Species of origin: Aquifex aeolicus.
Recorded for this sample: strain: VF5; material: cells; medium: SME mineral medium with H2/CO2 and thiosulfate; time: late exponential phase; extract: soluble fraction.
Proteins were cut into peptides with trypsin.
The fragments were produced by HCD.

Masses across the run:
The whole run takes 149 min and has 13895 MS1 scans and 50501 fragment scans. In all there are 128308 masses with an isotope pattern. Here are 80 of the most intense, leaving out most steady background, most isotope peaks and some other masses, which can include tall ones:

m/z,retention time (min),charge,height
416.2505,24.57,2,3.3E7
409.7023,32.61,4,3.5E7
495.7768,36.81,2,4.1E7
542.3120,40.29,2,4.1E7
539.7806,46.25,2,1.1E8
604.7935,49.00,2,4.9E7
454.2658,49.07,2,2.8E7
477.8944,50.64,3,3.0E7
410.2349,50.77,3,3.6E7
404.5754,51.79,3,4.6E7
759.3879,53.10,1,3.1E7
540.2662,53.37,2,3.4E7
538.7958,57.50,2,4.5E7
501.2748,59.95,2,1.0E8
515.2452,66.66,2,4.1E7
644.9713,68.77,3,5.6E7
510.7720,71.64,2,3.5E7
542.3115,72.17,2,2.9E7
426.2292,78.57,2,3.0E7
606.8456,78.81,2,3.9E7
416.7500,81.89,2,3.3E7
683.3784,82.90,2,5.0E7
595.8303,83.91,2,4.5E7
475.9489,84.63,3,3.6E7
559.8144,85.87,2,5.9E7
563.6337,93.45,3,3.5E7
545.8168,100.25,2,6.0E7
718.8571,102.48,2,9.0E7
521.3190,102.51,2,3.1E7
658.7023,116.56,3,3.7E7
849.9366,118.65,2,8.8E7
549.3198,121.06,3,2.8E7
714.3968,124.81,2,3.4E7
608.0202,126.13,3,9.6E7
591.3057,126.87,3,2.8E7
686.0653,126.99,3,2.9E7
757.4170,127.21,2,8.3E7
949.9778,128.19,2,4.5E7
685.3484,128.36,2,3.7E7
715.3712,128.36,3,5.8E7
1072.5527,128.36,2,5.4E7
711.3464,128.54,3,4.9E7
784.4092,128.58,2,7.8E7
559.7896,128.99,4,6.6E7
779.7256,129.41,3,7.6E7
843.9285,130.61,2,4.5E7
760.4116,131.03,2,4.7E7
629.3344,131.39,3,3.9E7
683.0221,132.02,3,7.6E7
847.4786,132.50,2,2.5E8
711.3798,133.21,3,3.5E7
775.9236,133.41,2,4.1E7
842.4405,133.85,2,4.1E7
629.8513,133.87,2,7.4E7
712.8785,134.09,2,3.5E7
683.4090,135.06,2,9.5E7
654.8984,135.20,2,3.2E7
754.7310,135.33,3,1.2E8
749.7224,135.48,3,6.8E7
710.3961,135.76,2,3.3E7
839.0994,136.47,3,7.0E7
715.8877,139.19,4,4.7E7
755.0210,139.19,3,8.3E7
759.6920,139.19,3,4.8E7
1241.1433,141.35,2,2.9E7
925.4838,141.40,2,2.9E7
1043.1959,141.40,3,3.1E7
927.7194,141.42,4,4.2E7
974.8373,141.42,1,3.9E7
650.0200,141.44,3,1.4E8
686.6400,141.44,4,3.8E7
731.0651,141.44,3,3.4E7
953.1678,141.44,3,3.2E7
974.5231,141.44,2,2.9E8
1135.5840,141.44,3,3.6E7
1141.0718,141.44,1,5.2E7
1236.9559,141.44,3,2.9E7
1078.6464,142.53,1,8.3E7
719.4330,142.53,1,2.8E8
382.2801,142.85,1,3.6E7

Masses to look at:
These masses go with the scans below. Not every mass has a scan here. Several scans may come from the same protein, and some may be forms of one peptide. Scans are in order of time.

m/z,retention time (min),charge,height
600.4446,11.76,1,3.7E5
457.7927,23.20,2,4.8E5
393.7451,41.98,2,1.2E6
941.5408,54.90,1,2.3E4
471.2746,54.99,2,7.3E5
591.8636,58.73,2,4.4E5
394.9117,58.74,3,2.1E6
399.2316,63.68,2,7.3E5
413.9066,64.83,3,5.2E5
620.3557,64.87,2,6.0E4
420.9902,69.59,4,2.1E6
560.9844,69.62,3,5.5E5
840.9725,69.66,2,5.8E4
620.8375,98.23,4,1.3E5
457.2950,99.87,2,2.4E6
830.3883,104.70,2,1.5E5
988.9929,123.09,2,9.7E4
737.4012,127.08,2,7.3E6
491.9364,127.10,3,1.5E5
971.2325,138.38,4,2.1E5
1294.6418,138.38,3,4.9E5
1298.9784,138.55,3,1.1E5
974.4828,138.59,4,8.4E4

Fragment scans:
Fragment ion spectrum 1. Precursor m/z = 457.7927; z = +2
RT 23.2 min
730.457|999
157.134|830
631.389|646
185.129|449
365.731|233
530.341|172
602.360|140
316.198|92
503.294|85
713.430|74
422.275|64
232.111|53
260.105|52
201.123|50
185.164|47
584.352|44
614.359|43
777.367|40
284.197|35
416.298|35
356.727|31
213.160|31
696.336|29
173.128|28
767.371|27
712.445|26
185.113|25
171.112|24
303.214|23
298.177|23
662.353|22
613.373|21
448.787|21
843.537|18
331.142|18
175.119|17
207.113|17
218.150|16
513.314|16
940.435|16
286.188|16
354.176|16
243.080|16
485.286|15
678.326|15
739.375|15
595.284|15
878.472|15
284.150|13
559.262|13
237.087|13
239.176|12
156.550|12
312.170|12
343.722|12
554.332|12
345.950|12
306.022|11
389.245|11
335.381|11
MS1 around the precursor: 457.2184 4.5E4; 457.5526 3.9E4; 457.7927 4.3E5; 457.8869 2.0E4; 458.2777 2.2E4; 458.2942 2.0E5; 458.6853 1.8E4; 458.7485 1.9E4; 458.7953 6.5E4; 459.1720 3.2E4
Best candidate: AIVTNLRK (confidence 0.99)
From: 3-phosphoshikimate 1-carboxyvinyltransferase (aroA, O67494)
Peak labels: 157.134 (a2) | 173.128 (internal-VT-CO) | 185.129 (b2) | 185.164 (internal-IV-CO) | 201.123 (internal-VT) | 213.160 (internal-IV) | 284.197 (b3) | 286.188 (y2-NH3) | 303.214 (y2) | 316.198 (y5^2) | 356.727 (y6-H2O^2) | 365.731 (y6^2) | 416.298 (y3) | 422.275 (y7^2) | 448.787 (parent-H2O^2) | 485.286 (internal-TNLR) | 513.314 (y4-NH3) | 530.341 (y4) | 613.373 (y5-H2O) | 614.359 (y5-NH3) | 631.389 (y5) | 712.445 (y6-H2O) | 713.430 (y6-NH3) | 730.457 (y6) | 843.537 (y7)

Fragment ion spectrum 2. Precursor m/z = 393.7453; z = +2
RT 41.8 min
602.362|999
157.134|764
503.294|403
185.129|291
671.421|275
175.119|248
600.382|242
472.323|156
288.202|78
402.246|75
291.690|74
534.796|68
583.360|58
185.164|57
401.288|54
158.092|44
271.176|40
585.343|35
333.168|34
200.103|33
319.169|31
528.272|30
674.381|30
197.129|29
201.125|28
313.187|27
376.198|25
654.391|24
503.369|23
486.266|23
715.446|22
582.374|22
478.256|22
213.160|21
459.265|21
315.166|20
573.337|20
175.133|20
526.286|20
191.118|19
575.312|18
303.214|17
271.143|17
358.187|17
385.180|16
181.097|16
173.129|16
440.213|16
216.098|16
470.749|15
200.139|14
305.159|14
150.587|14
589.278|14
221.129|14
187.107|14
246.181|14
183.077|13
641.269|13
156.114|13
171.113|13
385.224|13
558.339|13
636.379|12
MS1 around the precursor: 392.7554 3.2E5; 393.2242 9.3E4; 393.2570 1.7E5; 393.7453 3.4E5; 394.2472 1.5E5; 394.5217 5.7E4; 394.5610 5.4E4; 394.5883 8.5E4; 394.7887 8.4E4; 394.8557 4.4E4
Relative to scan 1, this peptide measures about 128.09 Da lighter. The peaks in common include that scan's b2. Moved by the same mass: that scan's y2 to 175.119 (y1 here), y3 to 288.202 (y2 here), y4 to 402.246 (y3 here), y5 to 503.294 (y4 here), y6 to 602.362 (y5 here).
Best candidate: AIVTNLR (confidence 0.99)
From: 3-phosphoshikimate 1-carboxyvinyltransferase (aroA, O67494)
Peak labels: 157.134 (a2) | 158.092 (y1-NH3) | 173.129 (internal-VT-CO) | 175.119 (y1) | 185.129 (b2) | 185.164 (internal-IV-CO) | 201.125 (internal-VT) | 213.160 (internal-IV) | 216.098 (internal-TN) | 271.176 (y2-NH3) | 288.202 (y2) | 315.166 (internal-VTN) | 402.246 (y3) | 486.266 (y4-NH3) | 503.294 (y4) | 602.362 (y5) | 715.446 (y6)
Probable co-eluting peptide: IAQAIIR, charge 2, m/z 392.76; its peaks: 313.187 (b3) | 401.288 (y3) | 472.323 (y4) | 600.382 (y5) | 671.421 (y6)

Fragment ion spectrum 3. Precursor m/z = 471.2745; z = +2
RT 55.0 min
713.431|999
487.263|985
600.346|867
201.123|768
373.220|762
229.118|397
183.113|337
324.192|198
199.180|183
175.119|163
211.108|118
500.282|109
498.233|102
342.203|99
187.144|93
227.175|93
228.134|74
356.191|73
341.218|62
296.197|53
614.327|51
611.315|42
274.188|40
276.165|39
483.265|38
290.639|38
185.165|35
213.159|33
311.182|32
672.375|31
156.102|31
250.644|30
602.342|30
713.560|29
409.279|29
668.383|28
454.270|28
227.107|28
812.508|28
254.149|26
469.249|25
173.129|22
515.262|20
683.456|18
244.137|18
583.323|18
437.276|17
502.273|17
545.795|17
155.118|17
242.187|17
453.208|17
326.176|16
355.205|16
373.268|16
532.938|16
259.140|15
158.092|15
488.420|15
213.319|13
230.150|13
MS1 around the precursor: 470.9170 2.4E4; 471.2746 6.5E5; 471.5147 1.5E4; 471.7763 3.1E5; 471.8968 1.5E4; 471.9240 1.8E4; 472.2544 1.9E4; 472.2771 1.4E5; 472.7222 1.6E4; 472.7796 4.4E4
Best candidate: EVLLNPTR (confidence 0.99)
From: 3-phosphoshikimate 1-carboxyvinyltransferase (aroA, O67494)
Peak labels: 158.092 (y1-NH3) | 175.119 (y1) | 185.165 (internal-VL-CO) | 199.180 (internal-LL-CO) | 201.123 (a2) | 211.108 (b2-H2O) | 213.159 (internal-VL) | 227.175 (internal-LL) | 228.134 (internal-LN) | 229.118 (b2) | 244.137 (y4^2) | 259.140 (y2-NH3) | 276.165 (y2) | 324.192 (b3-H2O) | 341.218 (internal-LLN) | 342.203 (b3) | 355.205 (y3-H2O) | 356.191 (y3-NH3) | 373.220 (y3) | 437.276 (b4-H2O) | 469.249 (y4-H2O) | 487.263 (y4) | 583.323 (y5-NH3) | 600.346 (y5) | 713.431 (y6)

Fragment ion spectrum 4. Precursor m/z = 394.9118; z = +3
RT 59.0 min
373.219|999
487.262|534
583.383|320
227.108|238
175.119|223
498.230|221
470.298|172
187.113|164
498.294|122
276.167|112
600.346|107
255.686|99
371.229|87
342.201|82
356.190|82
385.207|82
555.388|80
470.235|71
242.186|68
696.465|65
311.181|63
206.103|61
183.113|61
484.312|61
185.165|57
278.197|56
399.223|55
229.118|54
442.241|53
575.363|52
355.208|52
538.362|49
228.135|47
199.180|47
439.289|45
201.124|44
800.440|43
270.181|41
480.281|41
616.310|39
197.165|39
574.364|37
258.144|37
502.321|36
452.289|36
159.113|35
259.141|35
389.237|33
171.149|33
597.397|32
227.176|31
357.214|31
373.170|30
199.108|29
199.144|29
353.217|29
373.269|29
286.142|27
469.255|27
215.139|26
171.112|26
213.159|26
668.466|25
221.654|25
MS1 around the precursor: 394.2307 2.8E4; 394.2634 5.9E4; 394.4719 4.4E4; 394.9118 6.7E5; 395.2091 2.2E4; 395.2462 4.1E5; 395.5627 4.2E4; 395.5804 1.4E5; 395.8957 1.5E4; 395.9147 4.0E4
Against scan 3, the neutral mass is about 241.18 Da heavier. Shared peaks include that scan's y1, y2, y3, y4 and y5. Moved by the same mass: scan 3's b2 to 470.298 (b4 here), b3 to 583.383 (b5 here).
Best candidate: LKEVLLNPTR (confidence 0.99)
From: 3-phosphoshikimate 1-carboxyvinyltransferase (aroA, O67494)
Peak labels: 171.112 (internal-PT-CO) | 175.119 (y1) | 185.165 (internal-VL-CO) | 187.113 (y3^2) | 199.108 (internal-PT) | 199.180 (internal-LL-CO) | 201.124 (internal-EV-CO) | 213.159 (internal-VL) | 227.176 (internal-LL) | 228.135 (internal-LN) | 229.118 (internal-EV) | 242.186 (b2) | 258.144 (internal-KE) | 259.141 (y2-NH3) | 276.167 (y2) | 342.201 (internal-EVL) | 353.217 (b3-H2O) | 355.208 (y3-H2O) | 356.190 (y3-NH3) | 357.214 (y9^3) | 371.229 (b3) | 373.219 (y3) | 389.237 (parent-NH3^3) | 452.289 (b4-H2O) | 469.255 (y4-H2O) | 470.235 (y4-NH3) | 470.298 (b4) | 487.262 (y4) | 555.388 (a5) | 583.383 (b5) | 600.346 (y5) | 668.466 (a6) | 696.465 (b6)

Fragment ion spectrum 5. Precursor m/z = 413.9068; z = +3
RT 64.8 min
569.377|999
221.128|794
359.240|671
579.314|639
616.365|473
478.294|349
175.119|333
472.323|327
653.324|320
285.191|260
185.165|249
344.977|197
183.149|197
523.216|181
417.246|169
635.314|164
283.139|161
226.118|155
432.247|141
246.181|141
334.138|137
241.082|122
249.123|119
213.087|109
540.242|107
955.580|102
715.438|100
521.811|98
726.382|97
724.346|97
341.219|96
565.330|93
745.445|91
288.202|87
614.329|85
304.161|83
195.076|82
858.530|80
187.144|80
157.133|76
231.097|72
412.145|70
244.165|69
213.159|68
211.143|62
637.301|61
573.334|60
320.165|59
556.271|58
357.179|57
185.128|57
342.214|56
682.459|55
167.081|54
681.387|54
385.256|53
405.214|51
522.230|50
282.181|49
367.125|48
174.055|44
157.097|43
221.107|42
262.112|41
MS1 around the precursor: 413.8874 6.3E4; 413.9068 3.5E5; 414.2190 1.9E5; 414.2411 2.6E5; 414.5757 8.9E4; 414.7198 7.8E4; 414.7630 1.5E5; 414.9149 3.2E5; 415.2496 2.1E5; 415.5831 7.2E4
Best candidate: EEGNKLPIAIR (confidence 0.99)
From: 3-phosphoshikimate 1-carboxyvinyltransferase (aroA, O67494)
Peak labels: 175.119 (y1) | 231.097 (a2) | 241.082 (b2-H2O) | 282.181 (internal-PIA) | 285.191 (y5^2) | 288.202 (y2) | 342.214 (y3-NH3) | 359.240 (y3) | 412.145 (b4-H2O) | 472.323 (y4) | 540.242 (b5-H2O) | 569.377 (y5) | 653.324 (b6-H2O) | 682.459 (y6)

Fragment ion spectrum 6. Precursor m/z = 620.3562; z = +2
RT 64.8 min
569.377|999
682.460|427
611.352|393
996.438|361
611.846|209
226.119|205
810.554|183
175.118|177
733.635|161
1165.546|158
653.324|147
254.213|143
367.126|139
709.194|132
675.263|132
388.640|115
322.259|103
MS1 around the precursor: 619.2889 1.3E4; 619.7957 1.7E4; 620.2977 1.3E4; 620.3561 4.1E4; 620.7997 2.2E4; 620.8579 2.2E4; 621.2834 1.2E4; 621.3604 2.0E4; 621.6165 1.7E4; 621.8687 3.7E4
Same neutral mass as scan 5, at another charge and at about the same time. Shared peaks include scan 5's y1, y5 and y6.
Best candidate: EEGNKLPIAIR (confidence 0.90)
From: 3-phosphoshikimate 1-carboxyvinyltransferase (aroA, O67494)
Peak labels: 175.118 (y1) | 569.377 (y5) | 611.352 (parent-H2O^2) | 611.846 (parent-NH3^2) | 653.324 (b6-H2O) | 682.460 (y6) | 810.554 (y7)

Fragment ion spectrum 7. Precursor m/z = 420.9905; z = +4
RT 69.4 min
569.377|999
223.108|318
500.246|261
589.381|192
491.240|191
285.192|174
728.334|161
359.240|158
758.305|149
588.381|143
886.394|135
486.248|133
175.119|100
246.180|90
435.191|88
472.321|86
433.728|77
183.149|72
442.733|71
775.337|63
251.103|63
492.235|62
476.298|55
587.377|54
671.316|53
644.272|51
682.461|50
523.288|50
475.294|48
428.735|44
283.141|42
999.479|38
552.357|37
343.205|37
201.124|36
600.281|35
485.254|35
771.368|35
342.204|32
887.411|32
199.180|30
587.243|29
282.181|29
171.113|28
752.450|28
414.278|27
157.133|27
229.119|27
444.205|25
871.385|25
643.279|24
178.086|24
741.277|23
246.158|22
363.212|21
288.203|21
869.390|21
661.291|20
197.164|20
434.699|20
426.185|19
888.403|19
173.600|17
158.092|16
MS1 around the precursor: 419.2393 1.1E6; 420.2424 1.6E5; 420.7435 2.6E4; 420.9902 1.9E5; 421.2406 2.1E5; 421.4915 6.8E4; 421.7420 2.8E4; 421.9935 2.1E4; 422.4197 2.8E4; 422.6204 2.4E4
Against scan 5, the neutral mass is about 441.23 Da heavier. The peaks in common include that scan's y1, y2, y3, y4, y5, y5^2 and y6.
Best candidate: IDGREEGNKLPIAIR (confidence 0.99)
From: 3-phosphoshikimate 1-carboxyvinyltransferase (aroA, O67494)
Peak labels: 158.092 (y1-NH3) | 175.119 (y1) | 201.124 (a2) | 229.119 (b2) | 282.181 (internal-PIA) | 285.192 (y5^2) | 288.203 (y2) | 359.240 (y3) | 472.321 (y4) | 491.240 (b9-H2O^2) | 500.246 (b9^2) | 523.288 (y14^3) | 569.377 (y5) | 682.461 (y6) | 871.385 (b8) | 999.479 (b9)

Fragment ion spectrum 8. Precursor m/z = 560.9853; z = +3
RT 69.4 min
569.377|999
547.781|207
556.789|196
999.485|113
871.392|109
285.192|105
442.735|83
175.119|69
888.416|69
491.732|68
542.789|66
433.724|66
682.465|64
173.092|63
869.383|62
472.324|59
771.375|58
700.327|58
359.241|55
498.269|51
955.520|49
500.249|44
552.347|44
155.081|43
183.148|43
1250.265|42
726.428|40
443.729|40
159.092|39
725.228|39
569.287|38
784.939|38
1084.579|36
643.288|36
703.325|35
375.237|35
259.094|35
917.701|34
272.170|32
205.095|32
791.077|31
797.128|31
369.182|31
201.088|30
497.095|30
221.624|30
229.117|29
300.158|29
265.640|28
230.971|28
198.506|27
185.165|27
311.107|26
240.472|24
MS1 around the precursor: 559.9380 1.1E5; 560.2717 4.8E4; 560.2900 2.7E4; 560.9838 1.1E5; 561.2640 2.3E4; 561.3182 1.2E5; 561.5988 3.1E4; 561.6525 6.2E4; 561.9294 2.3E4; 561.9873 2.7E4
The same neutral mass as scan 7, at another charge and at about the same time. Shared peaks include scan 7's b9, b9^2, y1, y3, y4, y5, y5^2 and y6.
Best candidate: IDGREEGNKLPIAIR (confidence 0.99)
From: 3-phosphoshikimate 1-carboxyvinyltransferase (aroA, O67494)
Peak labels: 175.119 (y1) | 221.624 (b4^2) | 229.117 (b2) | 259.094 (internal-EE) | 285.192 (y5^2) | 359.241 (y3) | 472.324 (y4) | 491.732 (b9-NH3^2) | 500.249 (b9^2) | 547.781 (b10-H2O^2) | 552.347 (y5-NH3) | 556.789 (b10^2) | 569.377 (y5) | 682.465 (y6) | 700.327 (b6) | 871.392 (b8) | 999.485 (b9)

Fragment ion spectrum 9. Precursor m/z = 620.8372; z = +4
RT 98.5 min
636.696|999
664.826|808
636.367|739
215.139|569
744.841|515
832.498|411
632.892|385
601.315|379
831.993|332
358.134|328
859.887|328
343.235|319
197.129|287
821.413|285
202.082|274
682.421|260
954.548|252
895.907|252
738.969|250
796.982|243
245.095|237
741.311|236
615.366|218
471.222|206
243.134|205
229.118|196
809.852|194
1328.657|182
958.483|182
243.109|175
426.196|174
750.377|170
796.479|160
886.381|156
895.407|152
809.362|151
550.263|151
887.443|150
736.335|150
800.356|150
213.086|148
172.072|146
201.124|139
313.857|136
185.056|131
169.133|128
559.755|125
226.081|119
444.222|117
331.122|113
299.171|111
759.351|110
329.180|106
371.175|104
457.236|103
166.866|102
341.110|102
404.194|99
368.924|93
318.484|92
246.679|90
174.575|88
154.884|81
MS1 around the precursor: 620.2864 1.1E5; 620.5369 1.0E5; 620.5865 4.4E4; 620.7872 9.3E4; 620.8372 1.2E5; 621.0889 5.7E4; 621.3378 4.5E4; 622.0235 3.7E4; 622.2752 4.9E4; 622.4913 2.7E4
Best candidate: ELSNEPM[Oxidation]ADLVVRPVDNLKPVK at M+1 (confidence 0.90)
From: 3-phosphoshikimate 1-carboxyvinyltransferase (aroA, O67494)
Peak labels: 215.139 (a2) | 243.134 (b2) | 331.122 (internal-SNE) | 343.235 (y3) | 426.196 (b4-H2O) | 632.892 (y11^2) | 636.367 (y17^3) | 636.696 (y17^3 M+1) | 682.421 (y12^2) | 738.969 (y13^2) | 796.479 (y14^2) | 796.982 (y14^2 M+1) | 831.993 (y15^2) | 832.498 (y15^2 M+1)

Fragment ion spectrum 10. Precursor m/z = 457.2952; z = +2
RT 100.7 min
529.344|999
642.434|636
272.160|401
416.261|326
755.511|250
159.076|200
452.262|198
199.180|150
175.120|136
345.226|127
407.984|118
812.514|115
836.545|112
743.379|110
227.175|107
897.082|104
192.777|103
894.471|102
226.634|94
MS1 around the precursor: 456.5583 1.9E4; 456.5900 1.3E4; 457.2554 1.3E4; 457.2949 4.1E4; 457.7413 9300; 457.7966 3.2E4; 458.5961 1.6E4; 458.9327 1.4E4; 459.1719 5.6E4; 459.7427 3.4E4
Best candidate: SALLLAGLR (confidence 0.98)
From: 3-phosphoshikimate 1-carboxyvinyltransferase (aroA, O67494)
Peak labels: 159.076 (b2) | 175.120 (y1) | 199.180 (internal-LL-CO) | 227.175 (internal-LL) | 272.160 (b3) | 345.226 (y3) | 416.261 (y4) | 529.344 (y5) | 642.434 (y6) | 755.511 (y7)

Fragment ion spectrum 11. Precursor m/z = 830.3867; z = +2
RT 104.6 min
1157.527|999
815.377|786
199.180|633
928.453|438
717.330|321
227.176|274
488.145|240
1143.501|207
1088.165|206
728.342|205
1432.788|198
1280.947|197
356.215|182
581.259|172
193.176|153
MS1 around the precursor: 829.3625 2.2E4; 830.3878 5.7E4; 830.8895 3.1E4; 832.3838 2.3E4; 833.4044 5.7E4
Best candidate: LIEM[Oxidation]GGDISFENYR (confidence 0.99)
From: 3-phosphoshikimate 1-carboxyvinyltransferase (aroA, O67494)
Peak labels: 199.180 (a2) | 227.176 (b2) | 356.215 (b3) | 581.259 (y4) | 728.342 (y5) | 815.377 (y6) | 928.453 (y7) | 1157.527 (y10)

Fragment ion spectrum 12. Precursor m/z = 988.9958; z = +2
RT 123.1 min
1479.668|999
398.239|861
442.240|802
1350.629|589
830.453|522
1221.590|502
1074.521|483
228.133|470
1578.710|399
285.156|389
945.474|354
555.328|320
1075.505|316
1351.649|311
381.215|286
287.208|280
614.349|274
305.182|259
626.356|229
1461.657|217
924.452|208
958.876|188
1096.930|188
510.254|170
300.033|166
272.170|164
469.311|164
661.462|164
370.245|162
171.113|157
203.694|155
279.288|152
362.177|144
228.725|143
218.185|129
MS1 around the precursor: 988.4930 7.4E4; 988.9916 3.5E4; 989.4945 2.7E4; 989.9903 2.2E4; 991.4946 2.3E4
Best candidate: LGVQVEEFEDGFAIHGTK at M+1 (confidence 0.99)
From: 3-phosphoshikimate 1-carboxyvinyltransferase (aroA, O67494)
Peak labels: 171.113 (b2) | 228.133 (internal-VQ) | 285.156 (internal-GVQ) | 305.182 (y3) | 370.245 (a4) | 381.215 (b4-NH3) | 398.239 (b4) | 442.240 (y4) | 555.328 (y5) | 626.356 (b6) | 830.453 (y8) | 945.474 (y9) | 1074.521 (y10) | 1221.590 (y11) | 1350.629 (b12) | 1461.657 (y13-H2O) | 1479.668 (y13)

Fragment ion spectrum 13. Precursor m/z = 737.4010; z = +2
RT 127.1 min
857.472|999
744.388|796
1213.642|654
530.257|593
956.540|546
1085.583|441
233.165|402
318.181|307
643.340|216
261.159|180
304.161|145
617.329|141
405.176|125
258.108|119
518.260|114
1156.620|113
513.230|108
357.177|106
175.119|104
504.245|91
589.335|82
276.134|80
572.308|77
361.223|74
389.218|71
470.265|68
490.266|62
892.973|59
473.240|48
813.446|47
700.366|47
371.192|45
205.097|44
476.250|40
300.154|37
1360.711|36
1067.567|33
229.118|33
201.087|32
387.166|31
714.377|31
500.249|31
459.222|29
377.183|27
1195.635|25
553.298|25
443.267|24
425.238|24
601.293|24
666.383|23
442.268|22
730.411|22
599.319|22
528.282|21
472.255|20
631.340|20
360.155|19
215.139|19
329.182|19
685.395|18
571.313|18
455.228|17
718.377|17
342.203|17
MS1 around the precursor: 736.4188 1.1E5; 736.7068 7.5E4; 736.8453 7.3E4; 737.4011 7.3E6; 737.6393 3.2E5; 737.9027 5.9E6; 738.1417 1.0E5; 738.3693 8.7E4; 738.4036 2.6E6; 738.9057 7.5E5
Best candidate: LFGAEVITIPEER (confidence 0.99)
From: 3-phosphoshikimate 1-carboxyvinyltransferase (aroA, O67494)
Peak labels: 175.119 (y1) | 201.087 (internal-AE) | 205.097 (internal-FG) | 215.139 (internal-IT) | 229.118 (internal-EV) | 233.165 (a2) | 258.108 (internal-GAE) | 261.159 (b2) | 276.134 (internal-FGA) | 300.154 (internal-AEV) | 304.161 (y2) | 318.181 (b3) | 342.203 (internal-EVI) | 357.177 (internal-GAEV) | 361.223 (a4) | 389.218 (b4) | 405.176 (internal-FGAE) | 470.265 (y8-NH3^2) | 490.266 (a5) | 500.249 (b5-H2O) | 513.230 (y4-NH3) | 518.260 (b5) | 530.257 (y4) | 589.335 (a6) | 599.319 (b6-H2O) | 617.329 (b6) | 643.340 (y5) | 730.411 (b7) | 744.388 (y6) | 813.446 (b8-H2O) | 857.472 (y7) | 956.540 (y8) | 1067.567 (y9-H2O) | 1085.583 (y9) | 1156.620 (y10) | 1195.635 (y11-H2O) | 1213.642 (y11) | 1360.711 (y12)

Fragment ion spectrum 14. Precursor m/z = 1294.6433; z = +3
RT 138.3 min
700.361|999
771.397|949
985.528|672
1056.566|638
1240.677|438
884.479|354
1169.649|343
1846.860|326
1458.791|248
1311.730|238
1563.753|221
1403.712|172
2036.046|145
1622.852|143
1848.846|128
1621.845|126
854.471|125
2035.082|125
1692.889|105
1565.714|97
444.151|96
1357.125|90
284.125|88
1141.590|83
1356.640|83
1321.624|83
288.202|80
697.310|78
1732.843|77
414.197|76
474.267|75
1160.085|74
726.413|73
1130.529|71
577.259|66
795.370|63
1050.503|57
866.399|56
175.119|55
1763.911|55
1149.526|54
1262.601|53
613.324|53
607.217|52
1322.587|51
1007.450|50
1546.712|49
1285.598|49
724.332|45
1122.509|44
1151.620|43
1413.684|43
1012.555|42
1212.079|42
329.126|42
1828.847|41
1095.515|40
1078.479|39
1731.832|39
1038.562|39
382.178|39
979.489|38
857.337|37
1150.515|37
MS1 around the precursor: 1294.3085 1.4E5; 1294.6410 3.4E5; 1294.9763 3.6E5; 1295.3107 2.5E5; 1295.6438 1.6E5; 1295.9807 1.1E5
Best candidate: IKGGQELQGTEVYC[Carbamidomethyl]PADPSSAAYFAALATLAPEGEIR at M+1 (confidence 0.99)
From: 3-phosphoshikimate 1-carboxyvinyltransferase (aroA, O67494)
Peak labels: 175.119 (y1) | 284.125 (internal-PAD) | 288.202 (y2) | 329.126 (internal-C[Carbamidomethyl]PA) | 382.178 (internal-AYF) | 414.197 (internal-PSSAA) | 444.151 (internal-C[Carbamidomethyl]PAD) | 474.267 (y4) | 577.259 (internal-PSSAAY) | 613.324 (b6) | 700.361 (y6) | 726.413 (b7) | 771.397 (y7) | 854.471 (b8) | 884.479 (y8) | 985.528 (y9) | 1038.562 (y10-H2O) | 1056.566 (y10) | 1130.529 (b22^2) | 1141.590 (b11) | 1169.649 (y11) | 1285.598 (b24^2) | 1311.730 (y13) | 1356.640 (b26^2) | 1403.712 (b13) | 1458.791 (y14) | 1546.712 (b14-NH3) | 1563.753 (b14) | 1621.845 (y15) | 1622.852 (y15 M+1) | 1692.889 (y16) | 1731.832 (b16) | 1732.843 (b34^2) | 1763.911 (y17) | 1828.847 (b17-H2O) | 1846.860 (b17)

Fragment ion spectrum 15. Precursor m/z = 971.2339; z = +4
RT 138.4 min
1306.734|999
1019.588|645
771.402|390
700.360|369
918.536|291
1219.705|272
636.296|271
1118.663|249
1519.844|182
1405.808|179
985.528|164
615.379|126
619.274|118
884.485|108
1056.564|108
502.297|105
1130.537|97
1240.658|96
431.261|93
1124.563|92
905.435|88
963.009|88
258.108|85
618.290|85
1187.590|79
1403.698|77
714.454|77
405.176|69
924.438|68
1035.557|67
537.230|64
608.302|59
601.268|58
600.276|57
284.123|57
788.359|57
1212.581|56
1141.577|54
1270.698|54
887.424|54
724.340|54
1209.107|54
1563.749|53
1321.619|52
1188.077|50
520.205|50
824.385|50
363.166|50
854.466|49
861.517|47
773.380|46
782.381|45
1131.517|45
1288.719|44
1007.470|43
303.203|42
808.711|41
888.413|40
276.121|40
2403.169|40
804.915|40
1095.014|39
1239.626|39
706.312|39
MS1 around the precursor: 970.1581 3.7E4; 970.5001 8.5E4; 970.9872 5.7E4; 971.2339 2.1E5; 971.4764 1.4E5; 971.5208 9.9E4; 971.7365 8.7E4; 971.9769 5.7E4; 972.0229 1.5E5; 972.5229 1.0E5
Best candidate: IKGGQELQGTEVYC[Carbamidomethyl]PADPSSAAYFAALATLAPEGEIR at M+1 (confidence 0.90)
From: 3-phosphoshikimate 1-carboxyvinyltransferase (aroA, O67494)
Peak labels: 284.123 (internal-PAD) | 700.360 (y6) | 771.402 (y7) | 773.380 (b14-H2O^2) | 782.381 (b14^2) | 854.466 (b8) | 884.485 (y8) | 985.528 (y9) | 1007.470 (b19-NH3^2) | 1056.564 (y10) | 1095.014 (b21^2) | 1124.563 (b11-NH3) | 1130.537 (b22^2) | 1141.577 (b11) | 1239.626 (y24^2) | 1240.658 (b12) | 1403.698 (b13) | 1563.749 (b14)

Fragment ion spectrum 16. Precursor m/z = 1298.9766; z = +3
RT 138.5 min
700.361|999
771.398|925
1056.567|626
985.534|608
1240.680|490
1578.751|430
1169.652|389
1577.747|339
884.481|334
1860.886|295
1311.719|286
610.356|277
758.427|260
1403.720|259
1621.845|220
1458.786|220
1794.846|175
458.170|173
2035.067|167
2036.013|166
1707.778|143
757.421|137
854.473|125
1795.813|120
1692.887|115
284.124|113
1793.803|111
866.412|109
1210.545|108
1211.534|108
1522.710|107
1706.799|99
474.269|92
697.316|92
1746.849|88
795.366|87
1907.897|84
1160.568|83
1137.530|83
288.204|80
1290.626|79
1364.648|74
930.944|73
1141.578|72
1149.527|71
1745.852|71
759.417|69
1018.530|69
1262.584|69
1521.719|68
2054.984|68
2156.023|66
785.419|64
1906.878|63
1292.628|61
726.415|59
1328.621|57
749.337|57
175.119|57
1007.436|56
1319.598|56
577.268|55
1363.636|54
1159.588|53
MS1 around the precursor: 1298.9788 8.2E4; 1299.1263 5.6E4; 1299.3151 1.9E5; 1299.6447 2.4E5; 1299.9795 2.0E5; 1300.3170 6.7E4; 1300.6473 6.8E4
Best candidate: IKGGQELQGTEVYC[Propionamide]PADPSSAAYFAALATLAPEGEIR (confidence 0.90)
From: 3-phosphoshikimate 1-carboxyvinyltransferase (aroA, O67494)
Peak labels: 175.119 (y1) | 284.124 (internal-PAD) | 288.204 (y2) | 458.170 (internal-C[Propionamide]PAD) | 474.269 (y4) | 700.361 (y6) | 726.415 (b7) | 771.398 (y7) | 854.473 (b8) | 884.481 (y8) | 930.944 (b17^2) | 985.534 (y9) | 1056.567 (y10) | 1137.530 (b22^2) | 1141.578 (b11) | 1159.588 (y23^2) | 1169.652 (y11) | 1210.545 (b23-NH3^2) | 1240.680 (y12) | 1292.628 (b24^2) | 1311.719 (y13) | 1319.598 (b25-NH3^2) | 1363.636 (b26^2) | 1403.720 (b13) | 1458.786 (y14) | 1577.747 (b14) | 1578.751 (b14 M+1) | 1621.845 (y15) | 1692.887 (y16) | 1745.852 (b16) | 1746.849 (b16 M+1) | 1860.886 (b17) | 2035.067 (y20)

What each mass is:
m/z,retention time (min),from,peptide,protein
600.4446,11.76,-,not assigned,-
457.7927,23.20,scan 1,AIVTNLRK,aroA
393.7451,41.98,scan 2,AIVTNLR,aroA
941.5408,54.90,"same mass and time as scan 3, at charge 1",EVLLNPTR,aroA
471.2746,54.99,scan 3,EVLLNPTR,aroA
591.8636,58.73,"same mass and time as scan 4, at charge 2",LKEVLLNPTR,aroA
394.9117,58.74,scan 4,LKEVLLNPTR,aroA
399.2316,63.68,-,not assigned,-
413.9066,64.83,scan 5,EEGNKLPIAIR,aroA
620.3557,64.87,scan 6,EEGNKLPIAIR,aroA
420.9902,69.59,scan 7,IDGREEGNKLPIAIR,aroA
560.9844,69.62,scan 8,IDGREEGNKLPIAIR,aroA
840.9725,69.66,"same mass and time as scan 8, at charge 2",IDGREEGNKLPIAIR,aroA
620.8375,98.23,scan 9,ELSNEPM[Oxidation]ADLVVRPVDNLKPVK at M+1,aroA
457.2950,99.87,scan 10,SALLLAGLR,aroA
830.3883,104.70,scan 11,LIEM[Oxidation]GGDISFENYR,aroA
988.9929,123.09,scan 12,LGVQVEEFEDGFAIHGTK at M+1,aroA
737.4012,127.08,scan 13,LFGAEVITIPEER,aroA
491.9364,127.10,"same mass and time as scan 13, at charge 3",LFGAEVITIPEER,aroA
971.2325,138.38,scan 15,IKGGQELQGTEVYC[Carbamidomethyl]PADPSSAAYFAALATLAPEGEIR at M+1,aroA
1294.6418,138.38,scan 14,IKGGQELQGTEVYC[Carbamidomethyl]PADPSSAAYFAALATLAPEGEIR at M+1,aroA
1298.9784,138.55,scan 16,IKGGQELQGTEVYC[Propionamide]PADPSSAAYFAALATLAPEGEIR,aroA
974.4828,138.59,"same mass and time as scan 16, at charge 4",IKGGQELQGTEVYC[Propionamide]PADPSSAAYFAALATLAPEGEIR,aroA

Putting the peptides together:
- Scans 1, 2, 3, 4, 5, 6, 7, 8, 9, 10, 11, 12, 13, 14, 15 and 16: 12 peptides of 3-phosphoshikimate 1-carboxyvinyltransferase (aroA, O67494). These scans cover residues 135-149, 169-177, 200-212, 218-264, 271-306 and 351-376 of its 431 residues.